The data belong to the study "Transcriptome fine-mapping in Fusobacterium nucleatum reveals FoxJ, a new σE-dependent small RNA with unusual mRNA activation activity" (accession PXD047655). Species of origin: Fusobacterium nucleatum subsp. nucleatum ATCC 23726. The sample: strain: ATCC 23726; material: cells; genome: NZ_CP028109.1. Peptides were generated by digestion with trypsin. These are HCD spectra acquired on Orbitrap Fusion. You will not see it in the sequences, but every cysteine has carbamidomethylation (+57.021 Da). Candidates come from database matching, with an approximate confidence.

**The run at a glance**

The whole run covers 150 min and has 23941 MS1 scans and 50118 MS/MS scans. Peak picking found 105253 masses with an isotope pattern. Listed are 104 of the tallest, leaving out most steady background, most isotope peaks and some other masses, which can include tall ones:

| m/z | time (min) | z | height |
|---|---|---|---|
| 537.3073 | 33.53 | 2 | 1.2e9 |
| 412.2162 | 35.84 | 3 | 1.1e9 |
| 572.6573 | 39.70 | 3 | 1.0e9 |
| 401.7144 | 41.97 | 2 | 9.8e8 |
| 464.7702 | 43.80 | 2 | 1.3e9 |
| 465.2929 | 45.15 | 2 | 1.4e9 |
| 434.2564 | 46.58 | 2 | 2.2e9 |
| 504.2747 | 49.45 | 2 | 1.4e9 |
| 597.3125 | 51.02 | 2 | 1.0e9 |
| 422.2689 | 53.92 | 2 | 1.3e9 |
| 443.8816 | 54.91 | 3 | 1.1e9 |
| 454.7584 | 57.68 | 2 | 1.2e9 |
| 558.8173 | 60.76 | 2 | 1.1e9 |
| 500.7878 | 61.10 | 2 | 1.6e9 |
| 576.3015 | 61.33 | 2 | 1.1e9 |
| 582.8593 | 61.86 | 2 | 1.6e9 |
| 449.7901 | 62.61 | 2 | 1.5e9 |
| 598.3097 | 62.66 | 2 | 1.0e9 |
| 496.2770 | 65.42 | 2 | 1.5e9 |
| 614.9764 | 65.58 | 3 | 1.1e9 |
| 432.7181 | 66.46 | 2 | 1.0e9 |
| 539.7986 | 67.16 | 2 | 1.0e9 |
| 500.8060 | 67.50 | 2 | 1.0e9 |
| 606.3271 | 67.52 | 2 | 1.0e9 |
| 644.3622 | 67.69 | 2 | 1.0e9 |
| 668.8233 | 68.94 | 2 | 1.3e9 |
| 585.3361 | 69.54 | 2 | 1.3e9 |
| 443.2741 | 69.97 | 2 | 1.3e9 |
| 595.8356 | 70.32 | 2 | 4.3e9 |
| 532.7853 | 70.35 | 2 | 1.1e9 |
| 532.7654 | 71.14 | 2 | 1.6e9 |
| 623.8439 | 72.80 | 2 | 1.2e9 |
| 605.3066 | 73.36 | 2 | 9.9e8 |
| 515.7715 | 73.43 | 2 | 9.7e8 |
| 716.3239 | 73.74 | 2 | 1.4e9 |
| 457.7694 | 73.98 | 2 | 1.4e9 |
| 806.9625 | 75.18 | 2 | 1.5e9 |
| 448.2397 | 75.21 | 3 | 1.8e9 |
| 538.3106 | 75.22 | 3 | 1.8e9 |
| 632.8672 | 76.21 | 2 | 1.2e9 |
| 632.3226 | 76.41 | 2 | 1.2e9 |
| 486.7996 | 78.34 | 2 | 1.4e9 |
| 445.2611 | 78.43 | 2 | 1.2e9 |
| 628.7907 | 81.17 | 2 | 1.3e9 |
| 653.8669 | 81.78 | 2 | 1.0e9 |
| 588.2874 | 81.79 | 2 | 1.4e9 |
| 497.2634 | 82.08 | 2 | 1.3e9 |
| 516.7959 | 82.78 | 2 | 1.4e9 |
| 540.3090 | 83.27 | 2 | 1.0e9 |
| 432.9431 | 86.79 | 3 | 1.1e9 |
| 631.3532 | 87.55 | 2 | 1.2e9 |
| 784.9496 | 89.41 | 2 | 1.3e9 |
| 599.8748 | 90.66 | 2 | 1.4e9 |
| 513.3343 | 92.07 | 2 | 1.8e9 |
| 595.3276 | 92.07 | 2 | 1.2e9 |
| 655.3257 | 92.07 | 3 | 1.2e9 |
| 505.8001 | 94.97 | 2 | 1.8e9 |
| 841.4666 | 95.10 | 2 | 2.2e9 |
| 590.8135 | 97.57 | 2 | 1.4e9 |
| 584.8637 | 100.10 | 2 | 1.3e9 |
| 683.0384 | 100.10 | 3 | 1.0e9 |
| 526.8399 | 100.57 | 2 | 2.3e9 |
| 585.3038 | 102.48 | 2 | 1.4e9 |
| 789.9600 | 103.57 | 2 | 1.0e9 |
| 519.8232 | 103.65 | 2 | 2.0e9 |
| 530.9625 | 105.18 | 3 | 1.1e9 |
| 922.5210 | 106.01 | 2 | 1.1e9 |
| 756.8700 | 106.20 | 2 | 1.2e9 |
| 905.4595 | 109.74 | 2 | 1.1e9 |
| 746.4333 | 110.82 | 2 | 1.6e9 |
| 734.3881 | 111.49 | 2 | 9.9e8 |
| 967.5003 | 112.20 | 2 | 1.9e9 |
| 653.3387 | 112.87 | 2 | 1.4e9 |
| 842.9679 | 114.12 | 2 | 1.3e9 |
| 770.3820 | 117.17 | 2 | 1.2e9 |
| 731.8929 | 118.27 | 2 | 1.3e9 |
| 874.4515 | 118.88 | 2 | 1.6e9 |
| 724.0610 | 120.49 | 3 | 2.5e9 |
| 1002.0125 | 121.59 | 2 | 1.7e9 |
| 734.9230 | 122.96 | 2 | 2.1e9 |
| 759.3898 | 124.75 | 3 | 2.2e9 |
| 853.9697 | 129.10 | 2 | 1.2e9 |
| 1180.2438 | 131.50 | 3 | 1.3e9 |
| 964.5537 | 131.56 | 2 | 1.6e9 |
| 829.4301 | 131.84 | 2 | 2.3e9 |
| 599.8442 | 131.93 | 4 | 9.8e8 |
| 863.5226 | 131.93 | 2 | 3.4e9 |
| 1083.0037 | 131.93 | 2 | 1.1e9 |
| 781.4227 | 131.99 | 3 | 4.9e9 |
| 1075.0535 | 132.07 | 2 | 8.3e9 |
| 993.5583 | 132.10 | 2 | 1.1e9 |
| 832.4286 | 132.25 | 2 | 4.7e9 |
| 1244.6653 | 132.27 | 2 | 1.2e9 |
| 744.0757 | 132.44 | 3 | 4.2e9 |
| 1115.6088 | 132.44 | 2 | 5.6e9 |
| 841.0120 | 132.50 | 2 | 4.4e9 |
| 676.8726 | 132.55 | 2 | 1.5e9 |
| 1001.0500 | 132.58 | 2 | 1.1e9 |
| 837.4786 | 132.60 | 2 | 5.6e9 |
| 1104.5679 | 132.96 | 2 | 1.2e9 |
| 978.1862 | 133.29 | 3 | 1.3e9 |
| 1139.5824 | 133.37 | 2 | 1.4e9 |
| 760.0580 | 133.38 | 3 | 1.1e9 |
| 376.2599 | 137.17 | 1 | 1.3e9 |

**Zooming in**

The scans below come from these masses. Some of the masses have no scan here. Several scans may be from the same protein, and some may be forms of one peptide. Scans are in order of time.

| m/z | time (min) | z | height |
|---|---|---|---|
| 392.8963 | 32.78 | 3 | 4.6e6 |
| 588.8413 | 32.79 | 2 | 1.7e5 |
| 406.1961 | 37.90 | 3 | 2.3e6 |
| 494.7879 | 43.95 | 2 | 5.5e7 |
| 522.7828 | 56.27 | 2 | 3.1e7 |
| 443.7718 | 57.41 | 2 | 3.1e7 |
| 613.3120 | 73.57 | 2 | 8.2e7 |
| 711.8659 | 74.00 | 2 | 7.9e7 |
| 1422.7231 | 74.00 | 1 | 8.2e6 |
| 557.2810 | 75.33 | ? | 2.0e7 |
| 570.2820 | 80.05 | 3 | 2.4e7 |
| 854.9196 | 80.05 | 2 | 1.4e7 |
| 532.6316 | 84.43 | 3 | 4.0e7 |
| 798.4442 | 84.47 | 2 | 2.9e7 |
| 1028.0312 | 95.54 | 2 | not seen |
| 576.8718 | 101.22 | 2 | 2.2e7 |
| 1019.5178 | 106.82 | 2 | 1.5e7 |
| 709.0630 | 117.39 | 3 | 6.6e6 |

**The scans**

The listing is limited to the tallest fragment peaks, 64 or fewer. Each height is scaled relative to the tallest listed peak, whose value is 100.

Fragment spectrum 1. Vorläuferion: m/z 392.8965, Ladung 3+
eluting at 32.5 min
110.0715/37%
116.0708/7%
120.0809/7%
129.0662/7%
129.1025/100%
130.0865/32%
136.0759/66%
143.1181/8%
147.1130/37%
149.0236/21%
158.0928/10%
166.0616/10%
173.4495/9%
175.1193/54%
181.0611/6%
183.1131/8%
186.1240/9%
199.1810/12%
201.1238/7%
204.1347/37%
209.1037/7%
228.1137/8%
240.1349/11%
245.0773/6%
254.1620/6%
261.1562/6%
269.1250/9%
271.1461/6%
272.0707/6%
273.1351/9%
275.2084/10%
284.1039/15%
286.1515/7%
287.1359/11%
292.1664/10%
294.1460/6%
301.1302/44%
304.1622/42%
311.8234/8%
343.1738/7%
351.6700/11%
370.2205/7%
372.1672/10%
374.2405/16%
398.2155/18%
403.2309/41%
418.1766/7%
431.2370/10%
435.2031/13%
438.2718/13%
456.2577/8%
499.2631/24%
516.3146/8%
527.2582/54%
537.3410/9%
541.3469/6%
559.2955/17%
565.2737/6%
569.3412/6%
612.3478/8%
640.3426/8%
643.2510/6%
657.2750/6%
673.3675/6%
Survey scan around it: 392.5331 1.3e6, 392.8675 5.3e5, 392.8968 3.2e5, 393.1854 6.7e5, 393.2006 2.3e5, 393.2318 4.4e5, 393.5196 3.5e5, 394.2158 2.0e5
Assigned peaks:
ion	m/z
y1-H2O	129.1025
y1-NH3	130.0865
immonium Y	136.0759
y1	147.1130
b2	254.1620
y2	275.2084
a4	370.2205
b4	398.2155
y3	438.2718
a5	499.2631
b5	527.2582
y4	537.3410
a6	612.3478
b6	640.3426
Candidate: RPSGEIVYKK
Confidence: 0.99
Other candidates: none

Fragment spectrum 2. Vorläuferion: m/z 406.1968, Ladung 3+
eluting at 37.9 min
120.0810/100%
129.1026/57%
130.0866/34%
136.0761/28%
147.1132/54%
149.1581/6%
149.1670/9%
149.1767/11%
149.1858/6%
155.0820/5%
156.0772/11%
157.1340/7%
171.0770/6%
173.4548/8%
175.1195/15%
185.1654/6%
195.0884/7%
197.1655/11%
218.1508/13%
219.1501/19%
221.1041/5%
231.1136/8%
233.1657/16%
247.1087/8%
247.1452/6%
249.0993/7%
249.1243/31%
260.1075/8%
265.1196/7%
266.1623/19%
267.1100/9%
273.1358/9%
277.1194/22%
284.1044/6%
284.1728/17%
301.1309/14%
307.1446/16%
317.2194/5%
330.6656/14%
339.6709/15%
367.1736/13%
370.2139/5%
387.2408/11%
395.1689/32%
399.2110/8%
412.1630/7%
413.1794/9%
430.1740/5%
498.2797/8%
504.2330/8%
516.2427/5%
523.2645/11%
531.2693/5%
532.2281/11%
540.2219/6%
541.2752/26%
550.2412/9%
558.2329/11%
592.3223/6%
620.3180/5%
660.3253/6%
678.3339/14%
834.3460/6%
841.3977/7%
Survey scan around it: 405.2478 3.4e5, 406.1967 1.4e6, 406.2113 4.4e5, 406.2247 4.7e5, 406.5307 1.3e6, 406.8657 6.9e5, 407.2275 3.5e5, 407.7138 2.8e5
Assigned peaks:
ion	m/z
immonium F	120.0810
y1-H2O	129.1026
y1-NH3	130.0866
immonium Y	136.0761
y1	147.1132
int(HG)	195.0884
a2	219.1501
b2	247.1452
int(EH-H2O)	249.0993
int(FE-CO)	249.1243
y2-H2O	266.1623
int(EH)	267.1100
int(YH-CO)	273.1358
int(FE)	277.1194
y2	284.1728
int(YH)	301.1309
y6-H2O++	330.6656
y6++	339.6709
b6++	367.1736
int(HGAE)	395.1689
int(EYH-H2O)	412.1630
int(EYH)	430.1740
y5-H2O	523.2645
y5	541.2752
y6-H2O	660.3253
y6	678.3339
y7	841.3977
Candidate: VFEYHGAEHK
Confidence: 0.99
Other candidates: none

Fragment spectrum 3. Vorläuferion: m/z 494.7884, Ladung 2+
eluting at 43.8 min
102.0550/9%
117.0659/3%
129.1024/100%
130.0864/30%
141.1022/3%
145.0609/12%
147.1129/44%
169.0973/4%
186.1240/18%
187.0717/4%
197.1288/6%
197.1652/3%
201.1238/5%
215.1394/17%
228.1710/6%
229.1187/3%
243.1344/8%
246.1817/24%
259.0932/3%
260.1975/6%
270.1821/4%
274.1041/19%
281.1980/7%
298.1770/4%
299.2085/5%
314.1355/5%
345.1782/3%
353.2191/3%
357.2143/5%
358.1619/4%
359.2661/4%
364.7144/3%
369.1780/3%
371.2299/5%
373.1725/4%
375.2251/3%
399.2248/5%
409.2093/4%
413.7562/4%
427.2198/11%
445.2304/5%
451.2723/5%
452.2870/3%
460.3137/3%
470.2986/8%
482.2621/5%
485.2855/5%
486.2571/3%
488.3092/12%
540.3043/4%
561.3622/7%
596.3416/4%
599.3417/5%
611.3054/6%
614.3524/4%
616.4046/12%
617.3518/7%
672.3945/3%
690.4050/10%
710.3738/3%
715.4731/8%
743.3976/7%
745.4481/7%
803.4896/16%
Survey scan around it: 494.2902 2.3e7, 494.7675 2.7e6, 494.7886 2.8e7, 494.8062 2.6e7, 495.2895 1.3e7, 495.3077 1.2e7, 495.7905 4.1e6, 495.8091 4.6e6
Assigned peaks:
ion	m/z
immonium E	102.0550
a2	117.0659
y1-H2O	129.1024
y1-NH3	130.0864
b2	145.0609
y1	147.1129
y2-H2O	228.1710
y2	246.1817
b3	274.1041
a4	345.1782
int(KLE-H2O)	353.2191
y3-H2O	357.2143
int(KLE)	371.2299
b4	373.1725
y3	375.2251
y7-H2O++	413.7562
y8++	451.2723
y4-H2O	470.2986
y4	488.3092
b6-H2O	596.3416
b6	614.3524
y5	616.4046
y6	715.4731
b7	743.3976
Candidate: SGEVKLEVK
Confidence: 0.99
Other candidates: none
Looks chimeric with: GKLETTIVK, charge 2, m/z 494.81; its peaks: b2 186.1240, b3 299.2085, y3 359.2661, y4 460.3137, y5 561.3622, y6 690.4050, y7 803.4896

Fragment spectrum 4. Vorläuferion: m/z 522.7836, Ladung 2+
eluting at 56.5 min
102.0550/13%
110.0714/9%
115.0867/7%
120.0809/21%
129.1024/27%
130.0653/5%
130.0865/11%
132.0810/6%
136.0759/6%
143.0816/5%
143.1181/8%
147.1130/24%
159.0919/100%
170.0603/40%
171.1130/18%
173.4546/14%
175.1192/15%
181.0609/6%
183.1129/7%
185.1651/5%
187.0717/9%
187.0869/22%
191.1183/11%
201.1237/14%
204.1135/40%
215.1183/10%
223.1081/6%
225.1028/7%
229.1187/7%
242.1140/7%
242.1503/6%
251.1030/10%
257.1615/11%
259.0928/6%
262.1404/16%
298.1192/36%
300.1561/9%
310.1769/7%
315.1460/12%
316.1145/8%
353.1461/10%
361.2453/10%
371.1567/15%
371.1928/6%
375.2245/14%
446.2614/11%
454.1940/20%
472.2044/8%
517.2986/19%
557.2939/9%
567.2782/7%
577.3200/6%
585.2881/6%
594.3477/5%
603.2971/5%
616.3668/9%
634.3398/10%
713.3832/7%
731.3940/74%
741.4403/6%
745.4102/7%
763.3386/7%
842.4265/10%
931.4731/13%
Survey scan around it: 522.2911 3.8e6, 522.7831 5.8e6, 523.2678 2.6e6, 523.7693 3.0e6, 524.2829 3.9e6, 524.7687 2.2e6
Assigned peaks:
ion	m/z
immonium E	102.0550
y1-H2O	129.1024
y1-NH3	130.0865
a2	143.1181
y1	147.1130
b2	171.1130
y2	262.1404
b3	300.1561
y3	375.2245
y4	446.2614
y5	517.2986
y6	616.3668
y7	745.4102
y9	931.4731
Candidate: LGEEVAAIDK
Confidence: 0.99
Other candidates: none

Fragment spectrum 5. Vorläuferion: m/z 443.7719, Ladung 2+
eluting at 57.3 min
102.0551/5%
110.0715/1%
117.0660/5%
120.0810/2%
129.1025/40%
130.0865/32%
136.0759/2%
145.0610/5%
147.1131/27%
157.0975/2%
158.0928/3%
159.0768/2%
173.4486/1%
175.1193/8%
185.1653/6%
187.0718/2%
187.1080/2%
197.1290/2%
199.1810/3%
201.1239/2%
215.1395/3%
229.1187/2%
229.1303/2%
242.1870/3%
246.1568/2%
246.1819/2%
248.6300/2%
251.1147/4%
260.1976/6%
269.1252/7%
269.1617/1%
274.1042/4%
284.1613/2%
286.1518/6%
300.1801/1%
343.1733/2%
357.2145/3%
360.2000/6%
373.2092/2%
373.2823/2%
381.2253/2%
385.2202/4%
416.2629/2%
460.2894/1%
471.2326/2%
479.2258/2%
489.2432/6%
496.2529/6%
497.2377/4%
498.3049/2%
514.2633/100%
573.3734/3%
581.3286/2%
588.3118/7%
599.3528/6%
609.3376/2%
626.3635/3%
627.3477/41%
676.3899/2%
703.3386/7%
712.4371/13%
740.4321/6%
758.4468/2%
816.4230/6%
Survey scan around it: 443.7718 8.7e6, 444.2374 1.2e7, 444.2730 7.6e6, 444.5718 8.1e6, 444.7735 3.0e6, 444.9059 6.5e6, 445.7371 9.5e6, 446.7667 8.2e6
Assigned peaks:
ion	m/z
a1	102.0551
y1-H2O	129.1025
y1-NH3	130.0865
y1	147.1131
int(ID-CO)	201.1239
int(ID)	229.1187
y2-H2O	242.1870
b4-H2O++	248.6300
y2	260.1976
b2-NH3	269.1252
b2	286.1518
y3	373.2823
b3-H2O	381.2253
int(RID)	385.2202
b4-H2O	496.2529
b4-NH3	497.2377
int(RIDL)	498.3049
b4	514.2633
a5	599.3528
b5-H2O	609.3376
b5	627.3477
a6	712.4371
b6	740.4321
Candidate: ERIDLLK
Confidence: 0.98
Other candidates: none
Looks chimeric with: SGEIKLDVENAR, charge 3, m/z 444.24; its peaks: b2 145.0610, y1 175.1193, y2 246.1568, b3 274.1042, y3 360.2000, y4 489.2432, y5 588.3118, y6 703.3386, y7 816.4230

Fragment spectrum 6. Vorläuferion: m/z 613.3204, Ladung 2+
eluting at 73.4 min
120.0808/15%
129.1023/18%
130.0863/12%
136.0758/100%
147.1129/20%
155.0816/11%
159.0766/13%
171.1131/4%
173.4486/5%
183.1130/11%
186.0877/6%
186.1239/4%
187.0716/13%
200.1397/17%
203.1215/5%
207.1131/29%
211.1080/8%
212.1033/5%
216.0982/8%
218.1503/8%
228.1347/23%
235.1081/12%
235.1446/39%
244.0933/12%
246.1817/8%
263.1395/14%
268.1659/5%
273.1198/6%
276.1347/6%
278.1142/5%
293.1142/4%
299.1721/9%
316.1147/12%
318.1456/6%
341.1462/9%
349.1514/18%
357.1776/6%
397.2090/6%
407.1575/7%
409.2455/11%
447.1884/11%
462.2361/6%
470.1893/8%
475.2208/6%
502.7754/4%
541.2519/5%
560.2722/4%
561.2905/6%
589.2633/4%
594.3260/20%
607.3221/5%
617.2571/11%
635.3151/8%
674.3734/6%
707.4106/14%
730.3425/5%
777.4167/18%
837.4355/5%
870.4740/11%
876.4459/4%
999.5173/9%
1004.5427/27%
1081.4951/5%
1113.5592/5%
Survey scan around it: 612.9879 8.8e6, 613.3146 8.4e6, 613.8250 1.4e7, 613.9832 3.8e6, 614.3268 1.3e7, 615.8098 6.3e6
Assigned peaks: -
Candidate: none found
Some peaks fit a peptide that may have been co-isolated: INEYLGQYVK, charge 2, m/z 613.83; its peaks: y1 147.1129, b2 228.1347, y2 246.1817, b3 357.1776, y3 409.2455, y5 594.3260, y6 707.4106, y7 870.4740, y8 999.5173, y9 1113.5592

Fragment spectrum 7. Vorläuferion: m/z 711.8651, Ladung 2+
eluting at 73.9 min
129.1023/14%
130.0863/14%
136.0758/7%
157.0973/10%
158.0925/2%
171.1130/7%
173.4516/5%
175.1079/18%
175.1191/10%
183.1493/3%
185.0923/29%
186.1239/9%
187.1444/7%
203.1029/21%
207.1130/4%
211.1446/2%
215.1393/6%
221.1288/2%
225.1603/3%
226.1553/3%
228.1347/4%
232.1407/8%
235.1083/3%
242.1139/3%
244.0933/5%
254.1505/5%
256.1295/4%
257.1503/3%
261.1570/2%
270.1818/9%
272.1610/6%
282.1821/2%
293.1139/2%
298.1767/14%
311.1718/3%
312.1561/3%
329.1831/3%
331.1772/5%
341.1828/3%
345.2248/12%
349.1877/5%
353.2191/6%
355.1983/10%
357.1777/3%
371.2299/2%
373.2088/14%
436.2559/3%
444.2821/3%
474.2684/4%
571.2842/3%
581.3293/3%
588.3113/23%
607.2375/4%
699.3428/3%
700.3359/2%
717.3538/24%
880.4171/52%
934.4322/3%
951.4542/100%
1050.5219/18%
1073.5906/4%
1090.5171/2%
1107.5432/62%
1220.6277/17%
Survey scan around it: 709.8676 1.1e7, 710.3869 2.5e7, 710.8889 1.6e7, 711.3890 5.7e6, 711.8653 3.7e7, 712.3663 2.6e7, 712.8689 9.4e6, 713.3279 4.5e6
Assigned peaks:
ion	m/z
int(GV-CO)	129.1023
immonium Y	136.0758
int(GV)	157.0973
y1-NH3	158.0925
int(LG)	171.1130
a2	175.1079
y1	175.1191
b2-H2O	185.0923
int(TL-CO)	187.1444
b2	203.1029
int(AY-CO)	207.1130
int(TL)	215.1393
int(GVA)	228.1347
y2	232.1407
int(AY)	235.1083
int(EN)	244.0933
int(TLG-H2O)	254.1505
int(LGV)	270.1818
int(TLG)	272.1610
int(YE)	293.1139
b3-H2O	298.1767
y3	345.2248
b4-H2O	355.1983
int(NEL)	357.1777
int(TLGV)	371.2299
b4	373.2088
y4	474.2684
y5-NH3	571.2842
y5	588.3113
y6-H2O	699.3428
y6	717.3538
y7	880.4171
y8-NH3	934.4322
y8	951.4542
y9	1050.5219
y10-NH3	1090.5171
y10	1107.5432
y11	1220.6277
Candidate: TTLGVAYENELGR
Confidence: 0.99
Other candidates: none

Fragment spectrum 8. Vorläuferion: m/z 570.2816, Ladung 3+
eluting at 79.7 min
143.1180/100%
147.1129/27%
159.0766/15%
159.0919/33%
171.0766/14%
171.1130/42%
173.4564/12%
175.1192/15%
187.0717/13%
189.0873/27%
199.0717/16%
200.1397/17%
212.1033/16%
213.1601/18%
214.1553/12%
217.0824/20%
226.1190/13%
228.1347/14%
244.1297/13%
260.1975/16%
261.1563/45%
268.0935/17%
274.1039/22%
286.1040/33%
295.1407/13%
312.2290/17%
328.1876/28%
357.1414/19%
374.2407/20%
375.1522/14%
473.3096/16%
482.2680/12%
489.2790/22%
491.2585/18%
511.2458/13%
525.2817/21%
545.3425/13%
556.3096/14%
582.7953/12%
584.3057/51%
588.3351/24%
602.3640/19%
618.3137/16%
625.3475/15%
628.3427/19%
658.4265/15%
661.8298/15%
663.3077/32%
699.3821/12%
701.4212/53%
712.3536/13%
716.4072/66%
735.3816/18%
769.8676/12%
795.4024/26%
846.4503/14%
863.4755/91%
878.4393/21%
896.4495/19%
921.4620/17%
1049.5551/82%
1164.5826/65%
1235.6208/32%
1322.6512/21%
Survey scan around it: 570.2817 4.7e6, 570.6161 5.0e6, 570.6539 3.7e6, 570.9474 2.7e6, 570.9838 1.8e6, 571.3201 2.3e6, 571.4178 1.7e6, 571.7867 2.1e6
Assigned peaks:
ion	m/z
a2	143.1180
y1	147.1129
int(SA)	159.0766
immonium W	159.0919
int(TS-H2O)	171.0766
b2	171.1130
int(AD)	187.0717
int(TS)	189.0873
int(DT-H2O)	199.0717
int(NI-CO)	200.1397
int(DT)	217.0824
int(NI)	228.1347
int(SAD)	274.1039
int(ADTS)	375.1522
y4	489.2790
y8++	525.2817
y9++	582.7953
y5	602.3640
y10++	618.3137
y11++	661.8298
y6-NH3	699.3821
y12++	712.3536
y6	716.4072
y13++	769.8676
y7-NH3	846.4503
y7	863.4755
y8	1049.5551
y9	1164.5826
y10	1235.6208
y11	1322.6512
Candidate: VADTSADWFNIRGEK
Confidence: 0.99
Other candidates: none

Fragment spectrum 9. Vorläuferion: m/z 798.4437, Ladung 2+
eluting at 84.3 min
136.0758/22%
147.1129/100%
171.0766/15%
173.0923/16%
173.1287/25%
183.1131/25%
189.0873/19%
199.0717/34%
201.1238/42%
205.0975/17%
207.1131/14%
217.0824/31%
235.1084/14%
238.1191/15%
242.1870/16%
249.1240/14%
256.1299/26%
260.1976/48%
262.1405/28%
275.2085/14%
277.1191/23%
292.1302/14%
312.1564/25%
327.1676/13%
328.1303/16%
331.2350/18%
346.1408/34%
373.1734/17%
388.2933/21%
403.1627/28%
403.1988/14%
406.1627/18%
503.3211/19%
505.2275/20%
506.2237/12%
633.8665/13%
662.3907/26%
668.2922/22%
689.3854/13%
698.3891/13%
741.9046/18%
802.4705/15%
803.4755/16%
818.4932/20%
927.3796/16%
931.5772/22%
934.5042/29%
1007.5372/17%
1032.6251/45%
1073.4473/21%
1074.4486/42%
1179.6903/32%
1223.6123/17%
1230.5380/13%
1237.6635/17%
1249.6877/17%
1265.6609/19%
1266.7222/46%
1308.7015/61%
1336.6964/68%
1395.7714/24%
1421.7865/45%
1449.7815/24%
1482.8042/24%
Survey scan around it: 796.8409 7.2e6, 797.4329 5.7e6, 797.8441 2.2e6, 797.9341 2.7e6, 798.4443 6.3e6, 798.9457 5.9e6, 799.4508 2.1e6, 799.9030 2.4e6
Assigned peaks:
ion	m/z
immonium Y	136.0758
y1	147.1129
a2	173.1287
b2-H2O	183.1131
int(SE-CO)	189.0873
int(SE-H2O)	199.0717
b2	201.1238
int(SF-CO)	207.1131
int(SE)	217.0824
int(SF)	235.1084
y2-H2O	242.1870
int(FT)	249.1240
y2	260.1976
b3-H2O	312.1564
y3	331.2350
int(PYAA)	403.1988
y11++	633.8665
y6	662.3907
y12-H2O++	689.3854
y12++	698.3891
y13++	741.9046
y7	818.4932
y8	931.5772
b8	934.5042
y9	1032.6251
y10	1179.6903
a11	1237.6635
b11	1265.6609
y11	1266.7222
a12	1308.7015
b12	1336.6964
y12	1395.7714
a13	1421.7865
b13	1449.7815
y13	1482.8042
Candidate: LSESFTLRPYAALK
Confidence: 0.99
Other candidates: none

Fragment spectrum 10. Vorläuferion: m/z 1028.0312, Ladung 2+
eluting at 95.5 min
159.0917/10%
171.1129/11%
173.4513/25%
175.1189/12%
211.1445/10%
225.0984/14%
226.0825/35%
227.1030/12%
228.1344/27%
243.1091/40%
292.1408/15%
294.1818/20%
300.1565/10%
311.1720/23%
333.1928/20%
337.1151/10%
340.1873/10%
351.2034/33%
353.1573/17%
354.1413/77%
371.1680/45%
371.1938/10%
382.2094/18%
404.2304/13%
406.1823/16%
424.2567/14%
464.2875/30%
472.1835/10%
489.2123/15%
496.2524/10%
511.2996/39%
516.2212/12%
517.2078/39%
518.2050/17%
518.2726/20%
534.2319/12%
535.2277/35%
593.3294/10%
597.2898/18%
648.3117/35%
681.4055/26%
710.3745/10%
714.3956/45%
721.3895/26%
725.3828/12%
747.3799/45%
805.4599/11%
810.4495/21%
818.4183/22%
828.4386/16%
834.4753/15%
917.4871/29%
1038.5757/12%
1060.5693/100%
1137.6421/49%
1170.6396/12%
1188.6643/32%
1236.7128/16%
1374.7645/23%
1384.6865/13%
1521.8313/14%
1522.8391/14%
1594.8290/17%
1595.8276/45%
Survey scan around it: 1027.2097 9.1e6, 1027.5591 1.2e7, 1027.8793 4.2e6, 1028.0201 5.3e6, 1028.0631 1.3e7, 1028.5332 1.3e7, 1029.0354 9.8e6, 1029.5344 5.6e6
Assigned peaks:
ion	m/z
b2-H2O	225.0984
b2-NH3	226.0825
int(PE)	227.1030
b2	243.1091
y2	294.1818
int(EIG)	300.1565
int(PEI)	340.1873
y3	351.2034
b3-H2O	353.1573
b3-NH3	354.1413
b3	371.1680
int(EIGA)	371.1938
y4	464.2875
b4-H2O	516.2212
b4-NH3	517.2078
b4	534.2319
y5	593.3294
int(PEIGAE)	597.2898
y7	721.3895
y8	834.4753
y10	1060.5693
y11	1188.6643
y13	1374.7645
y14	1521.8313
y14 iso1	1522.8391
Candidate: QNQYFSVKPEIGAELGFK
Confidence: 0.99
Other candidates: none
Looks chimeric with: VAPGHNEIVPLVNPVNAWK, charge 2, m/z 1027.56; its peaks: b2 171.1129, y2 333.1928, y3 404.2304, y4 518.2726, y6 714.3956, b8 818.4183, y7 828.4386, b9 917.4871, y10 1137.6421, y11 1236.7128

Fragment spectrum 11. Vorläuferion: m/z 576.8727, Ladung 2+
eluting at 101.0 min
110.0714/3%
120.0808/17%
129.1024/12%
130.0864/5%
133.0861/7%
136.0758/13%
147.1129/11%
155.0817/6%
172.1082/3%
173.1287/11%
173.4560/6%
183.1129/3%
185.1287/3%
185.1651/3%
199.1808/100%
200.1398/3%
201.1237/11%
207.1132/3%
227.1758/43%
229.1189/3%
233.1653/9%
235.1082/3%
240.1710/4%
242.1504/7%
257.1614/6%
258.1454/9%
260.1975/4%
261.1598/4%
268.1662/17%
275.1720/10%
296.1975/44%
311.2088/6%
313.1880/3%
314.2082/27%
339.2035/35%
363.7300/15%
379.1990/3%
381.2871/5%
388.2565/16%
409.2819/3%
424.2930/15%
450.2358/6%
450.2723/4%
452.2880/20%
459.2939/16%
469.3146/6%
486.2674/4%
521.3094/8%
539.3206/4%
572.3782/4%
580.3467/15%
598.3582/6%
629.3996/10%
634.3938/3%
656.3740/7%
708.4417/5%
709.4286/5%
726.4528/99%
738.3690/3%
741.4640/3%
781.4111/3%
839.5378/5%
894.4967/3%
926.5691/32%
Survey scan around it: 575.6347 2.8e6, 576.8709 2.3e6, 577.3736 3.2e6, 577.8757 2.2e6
Assigned peaks:
ion	m/z
y1-H2O	129.1024
y1-NH3	130.0864
y1	147.1129
int(PG)	155.0817
int(IS-CO)	173.1287
int(IS-H2O)	183.1129
int(LA)	185.1287
a2	199.1808
int(IS)	201.1237
b2	227.1758
int(LQ)	242.1504
y2-H2O	257.1614
y2-NH3	258.1454
int(LPG)	268.1662
y2	275.1720
b3-H2O	296.1975
int(ALQ)	313.1880
b3	314.2082
int(PGLA)	339.2035
y7++	363.7300
y3	388.2565
b4-H2O	409.2819
int(PGLAL)	452.2880
y4	459.2939
y5	572.3782
int(PGLALQ)	580.3467
y6	629.3996
y7-NH3	709.4286
y7	726.4528
y8	839.5378
y9	926.5691
Candidate: LISLPGLALQK
Confidence: 0.99
Other candidates: none

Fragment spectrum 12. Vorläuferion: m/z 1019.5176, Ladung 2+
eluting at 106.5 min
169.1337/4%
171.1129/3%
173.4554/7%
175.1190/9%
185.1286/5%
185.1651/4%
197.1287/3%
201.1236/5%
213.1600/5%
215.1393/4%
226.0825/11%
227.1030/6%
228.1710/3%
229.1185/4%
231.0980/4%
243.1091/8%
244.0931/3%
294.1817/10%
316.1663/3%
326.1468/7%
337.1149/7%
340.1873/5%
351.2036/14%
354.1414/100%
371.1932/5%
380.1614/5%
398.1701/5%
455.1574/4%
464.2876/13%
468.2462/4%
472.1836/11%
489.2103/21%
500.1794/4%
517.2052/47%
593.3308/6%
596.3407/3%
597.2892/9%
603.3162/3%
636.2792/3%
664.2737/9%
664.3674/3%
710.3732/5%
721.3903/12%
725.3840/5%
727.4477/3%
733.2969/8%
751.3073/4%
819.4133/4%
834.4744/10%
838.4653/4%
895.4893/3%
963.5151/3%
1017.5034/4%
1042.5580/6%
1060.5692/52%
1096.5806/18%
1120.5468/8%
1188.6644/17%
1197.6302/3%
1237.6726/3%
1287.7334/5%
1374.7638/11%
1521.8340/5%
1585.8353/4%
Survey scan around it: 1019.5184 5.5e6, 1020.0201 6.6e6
Compared with scan 10, the neutral mass is about 17.03 Da lighter. Recurring here: scan 10's y4, y5, y7, y8, y10, y11, y13 and y14. Shifted by that mass: that scan's b2 to 226.0825, b3 to 354.1414, b4 to 517.2052.
Assigned peaks:
ion	m/z
int(IG)	171.1129
b2	226.0825
int(PE)	227.1030
int(VK)	228.1710
int(NQ)	243.1091
y2	294.1817
a3	326.1468
b3-NH3	337.1149
int(PEI)	340.1873
y3	351.2036
b3	354.1414
int(EIGA)	371.1932
int(YFS-H2O)	380.1614
int(YFS)	398.1701
y4	464.2876
int(PEIGA)	468.2462
a4	489.2103
b4-NH3	500.1794
b4	517.2052
y5	593.3308
int(PEIGAE)	597.2892
a5	636.2792
b5	664.2737
y6	664.3674
y7	721.3903
b6-H2O	733.2969
b6	751.3073
y8	834.4744
y9	963.5151
y10-H2O	1042.5580
y10	1060.5692
y11	1188.6644
y12	1287.7334
y13	1374.7638
y14	1521.8340
Candidate: [-17.0265]-QNQYFSVKPEIGAELGFK
Confidence: 0.99
Other candidates: none

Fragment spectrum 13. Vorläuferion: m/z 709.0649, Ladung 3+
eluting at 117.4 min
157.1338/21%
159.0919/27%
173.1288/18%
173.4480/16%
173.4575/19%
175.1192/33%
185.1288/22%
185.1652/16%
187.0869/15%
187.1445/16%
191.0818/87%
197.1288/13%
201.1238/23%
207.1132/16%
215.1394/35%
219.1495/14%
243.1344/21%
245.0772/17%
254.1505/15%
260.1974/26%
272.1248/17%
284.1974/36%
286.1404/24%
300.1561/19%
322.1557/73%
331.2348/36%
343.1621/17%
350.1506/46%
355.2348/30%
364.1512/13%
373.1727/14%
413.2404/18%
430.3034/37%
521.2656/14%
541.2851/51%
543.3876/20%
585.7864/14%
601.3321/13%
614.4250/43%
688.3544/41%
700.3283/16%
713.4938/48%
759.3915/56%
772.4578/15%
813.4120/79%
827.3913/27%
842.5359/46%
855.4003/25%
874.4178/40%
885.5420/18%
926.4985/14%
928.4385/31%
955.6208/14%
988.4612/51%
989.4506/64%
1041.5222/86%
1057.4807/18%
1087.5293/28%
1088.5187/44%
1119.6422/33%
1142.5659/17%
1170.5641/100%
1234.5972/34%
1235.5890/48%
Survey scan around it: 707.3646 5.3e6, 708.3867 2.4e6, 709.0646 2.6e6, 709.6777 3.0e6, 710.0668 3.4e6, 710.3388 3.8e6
Assigned peaks:
ion	m/z
a2	187.1445
b2-H2O	197.1288
b2	215.1394
y2	260.1974
int(VAI)	284.1974
int(EVA)	300.1561
y3	331.2348
int(AIVA)	355.2348
int(LEVA)	413.2404
y4	430.3034
b9++	521.2656
y5	543.3876
b10++	585.7864
b5	601.3321
y6	614.4250
y7	713.4938
b7	813.4120
y8	842.5359
b8	926.4985
y9	955.6208
b9	1041.5222
a10	1142.5659
b10	1170.5641
Candidate: ITTREPDLDELEVAIVAIK
Confidence: 0.99
Other candidates: none

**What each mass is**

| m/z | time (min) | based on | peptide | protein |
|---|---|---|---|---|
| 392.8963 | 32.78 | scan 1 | RPSGEIVYKK | DUF1385 domain-containing protein (D5RCK8) |
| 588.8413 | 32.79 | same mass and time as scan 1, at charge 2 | RPSGEIVYKK | DUF1385 domain-containing protein (D5RCK8) |
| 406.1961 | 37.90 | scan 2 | VFEYHGAEHK | DUF1385 domain-containing protein (D5RCK8) |
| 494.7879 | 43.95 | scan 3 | SGEVKLEVK | Autotransporter domain-containing protein (A0ABM6TPN3) |
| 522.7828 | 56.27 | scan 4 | LGEEVAAIDK | rpe |
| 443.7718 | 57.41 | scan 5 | ERIDLLK | rpe |
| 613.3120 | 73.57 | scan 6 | no label | - |
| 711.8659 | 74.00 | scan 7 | TTLGVAYENELGR | Autotransporter domain-containing protein (A0ABM6TPN3) |
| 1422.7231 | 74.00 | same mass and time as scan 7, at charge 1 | TTLGVAYENELGR | Autotransporter domain-containing protein (A0ABM6TPN3) |
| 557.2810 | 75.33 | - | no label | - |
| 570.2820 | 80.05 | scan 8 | VADTSADWFNIRGEK | Autotransporter domain-containing protein (A0ABM6TPN3) |
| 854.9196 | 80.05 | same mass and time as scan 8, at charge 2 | VADTSADWFNIRGEK | Autotransporter domain-containing protein (A0ABM6TPN3) |
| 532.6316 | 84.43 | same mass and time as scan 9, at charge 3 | LSESFTLRPYAALK | Autotransporter domain-containing protein (A0ABM6TPN3) |
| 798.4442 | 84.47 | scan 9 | LSESFTLRPYAALK | Autotransporter domain-containing protein (A0ABM6TPN3) |
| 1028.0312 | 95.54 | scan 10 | QNQYFSVKPEIGAELGFK | Autotransporter domain-containing protein (A0ABM6TPN3) |
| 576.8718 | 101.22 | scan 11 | LISLPGLALQK | DUF1385 domain-containing protein (D5RCK8) |
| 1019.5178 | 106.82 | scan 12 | [-17.0265]-QNQYFSVKPEIGAELGFK | Autotransporter domain-containing protein (A0ABM6TPN3) |
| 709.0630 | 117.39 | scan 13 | ITTREPDLDELEVAIVAIK | DUF1385 domain-containing protein (D5RCK8) |

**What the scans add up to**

- Scans 1, 2, 11 and 13: 4 peptides of DUF1385 domain-containing protein (HMPREF0397_0943, D5RCK8). These scans cover residues 31-40, 154-163 and 258-287 of its 302 residues.
- Scans 3, 7, 8, 9, 10 and 12: 5 peptides of Autotransporter domain-containing protein (C7Y58_04335, A0ABM6TPN3). These scans cover residues 1962-1975, 1988-2014, 2024-2036 and 2046-2060 of its 2105 residues.
- Scans 4 and 5: 2 peptides of Ribulose-phosphate 3-epimerase (rpe, D5RAU4). These scans cover residues 19-28 and 205-211 of its 215 residues.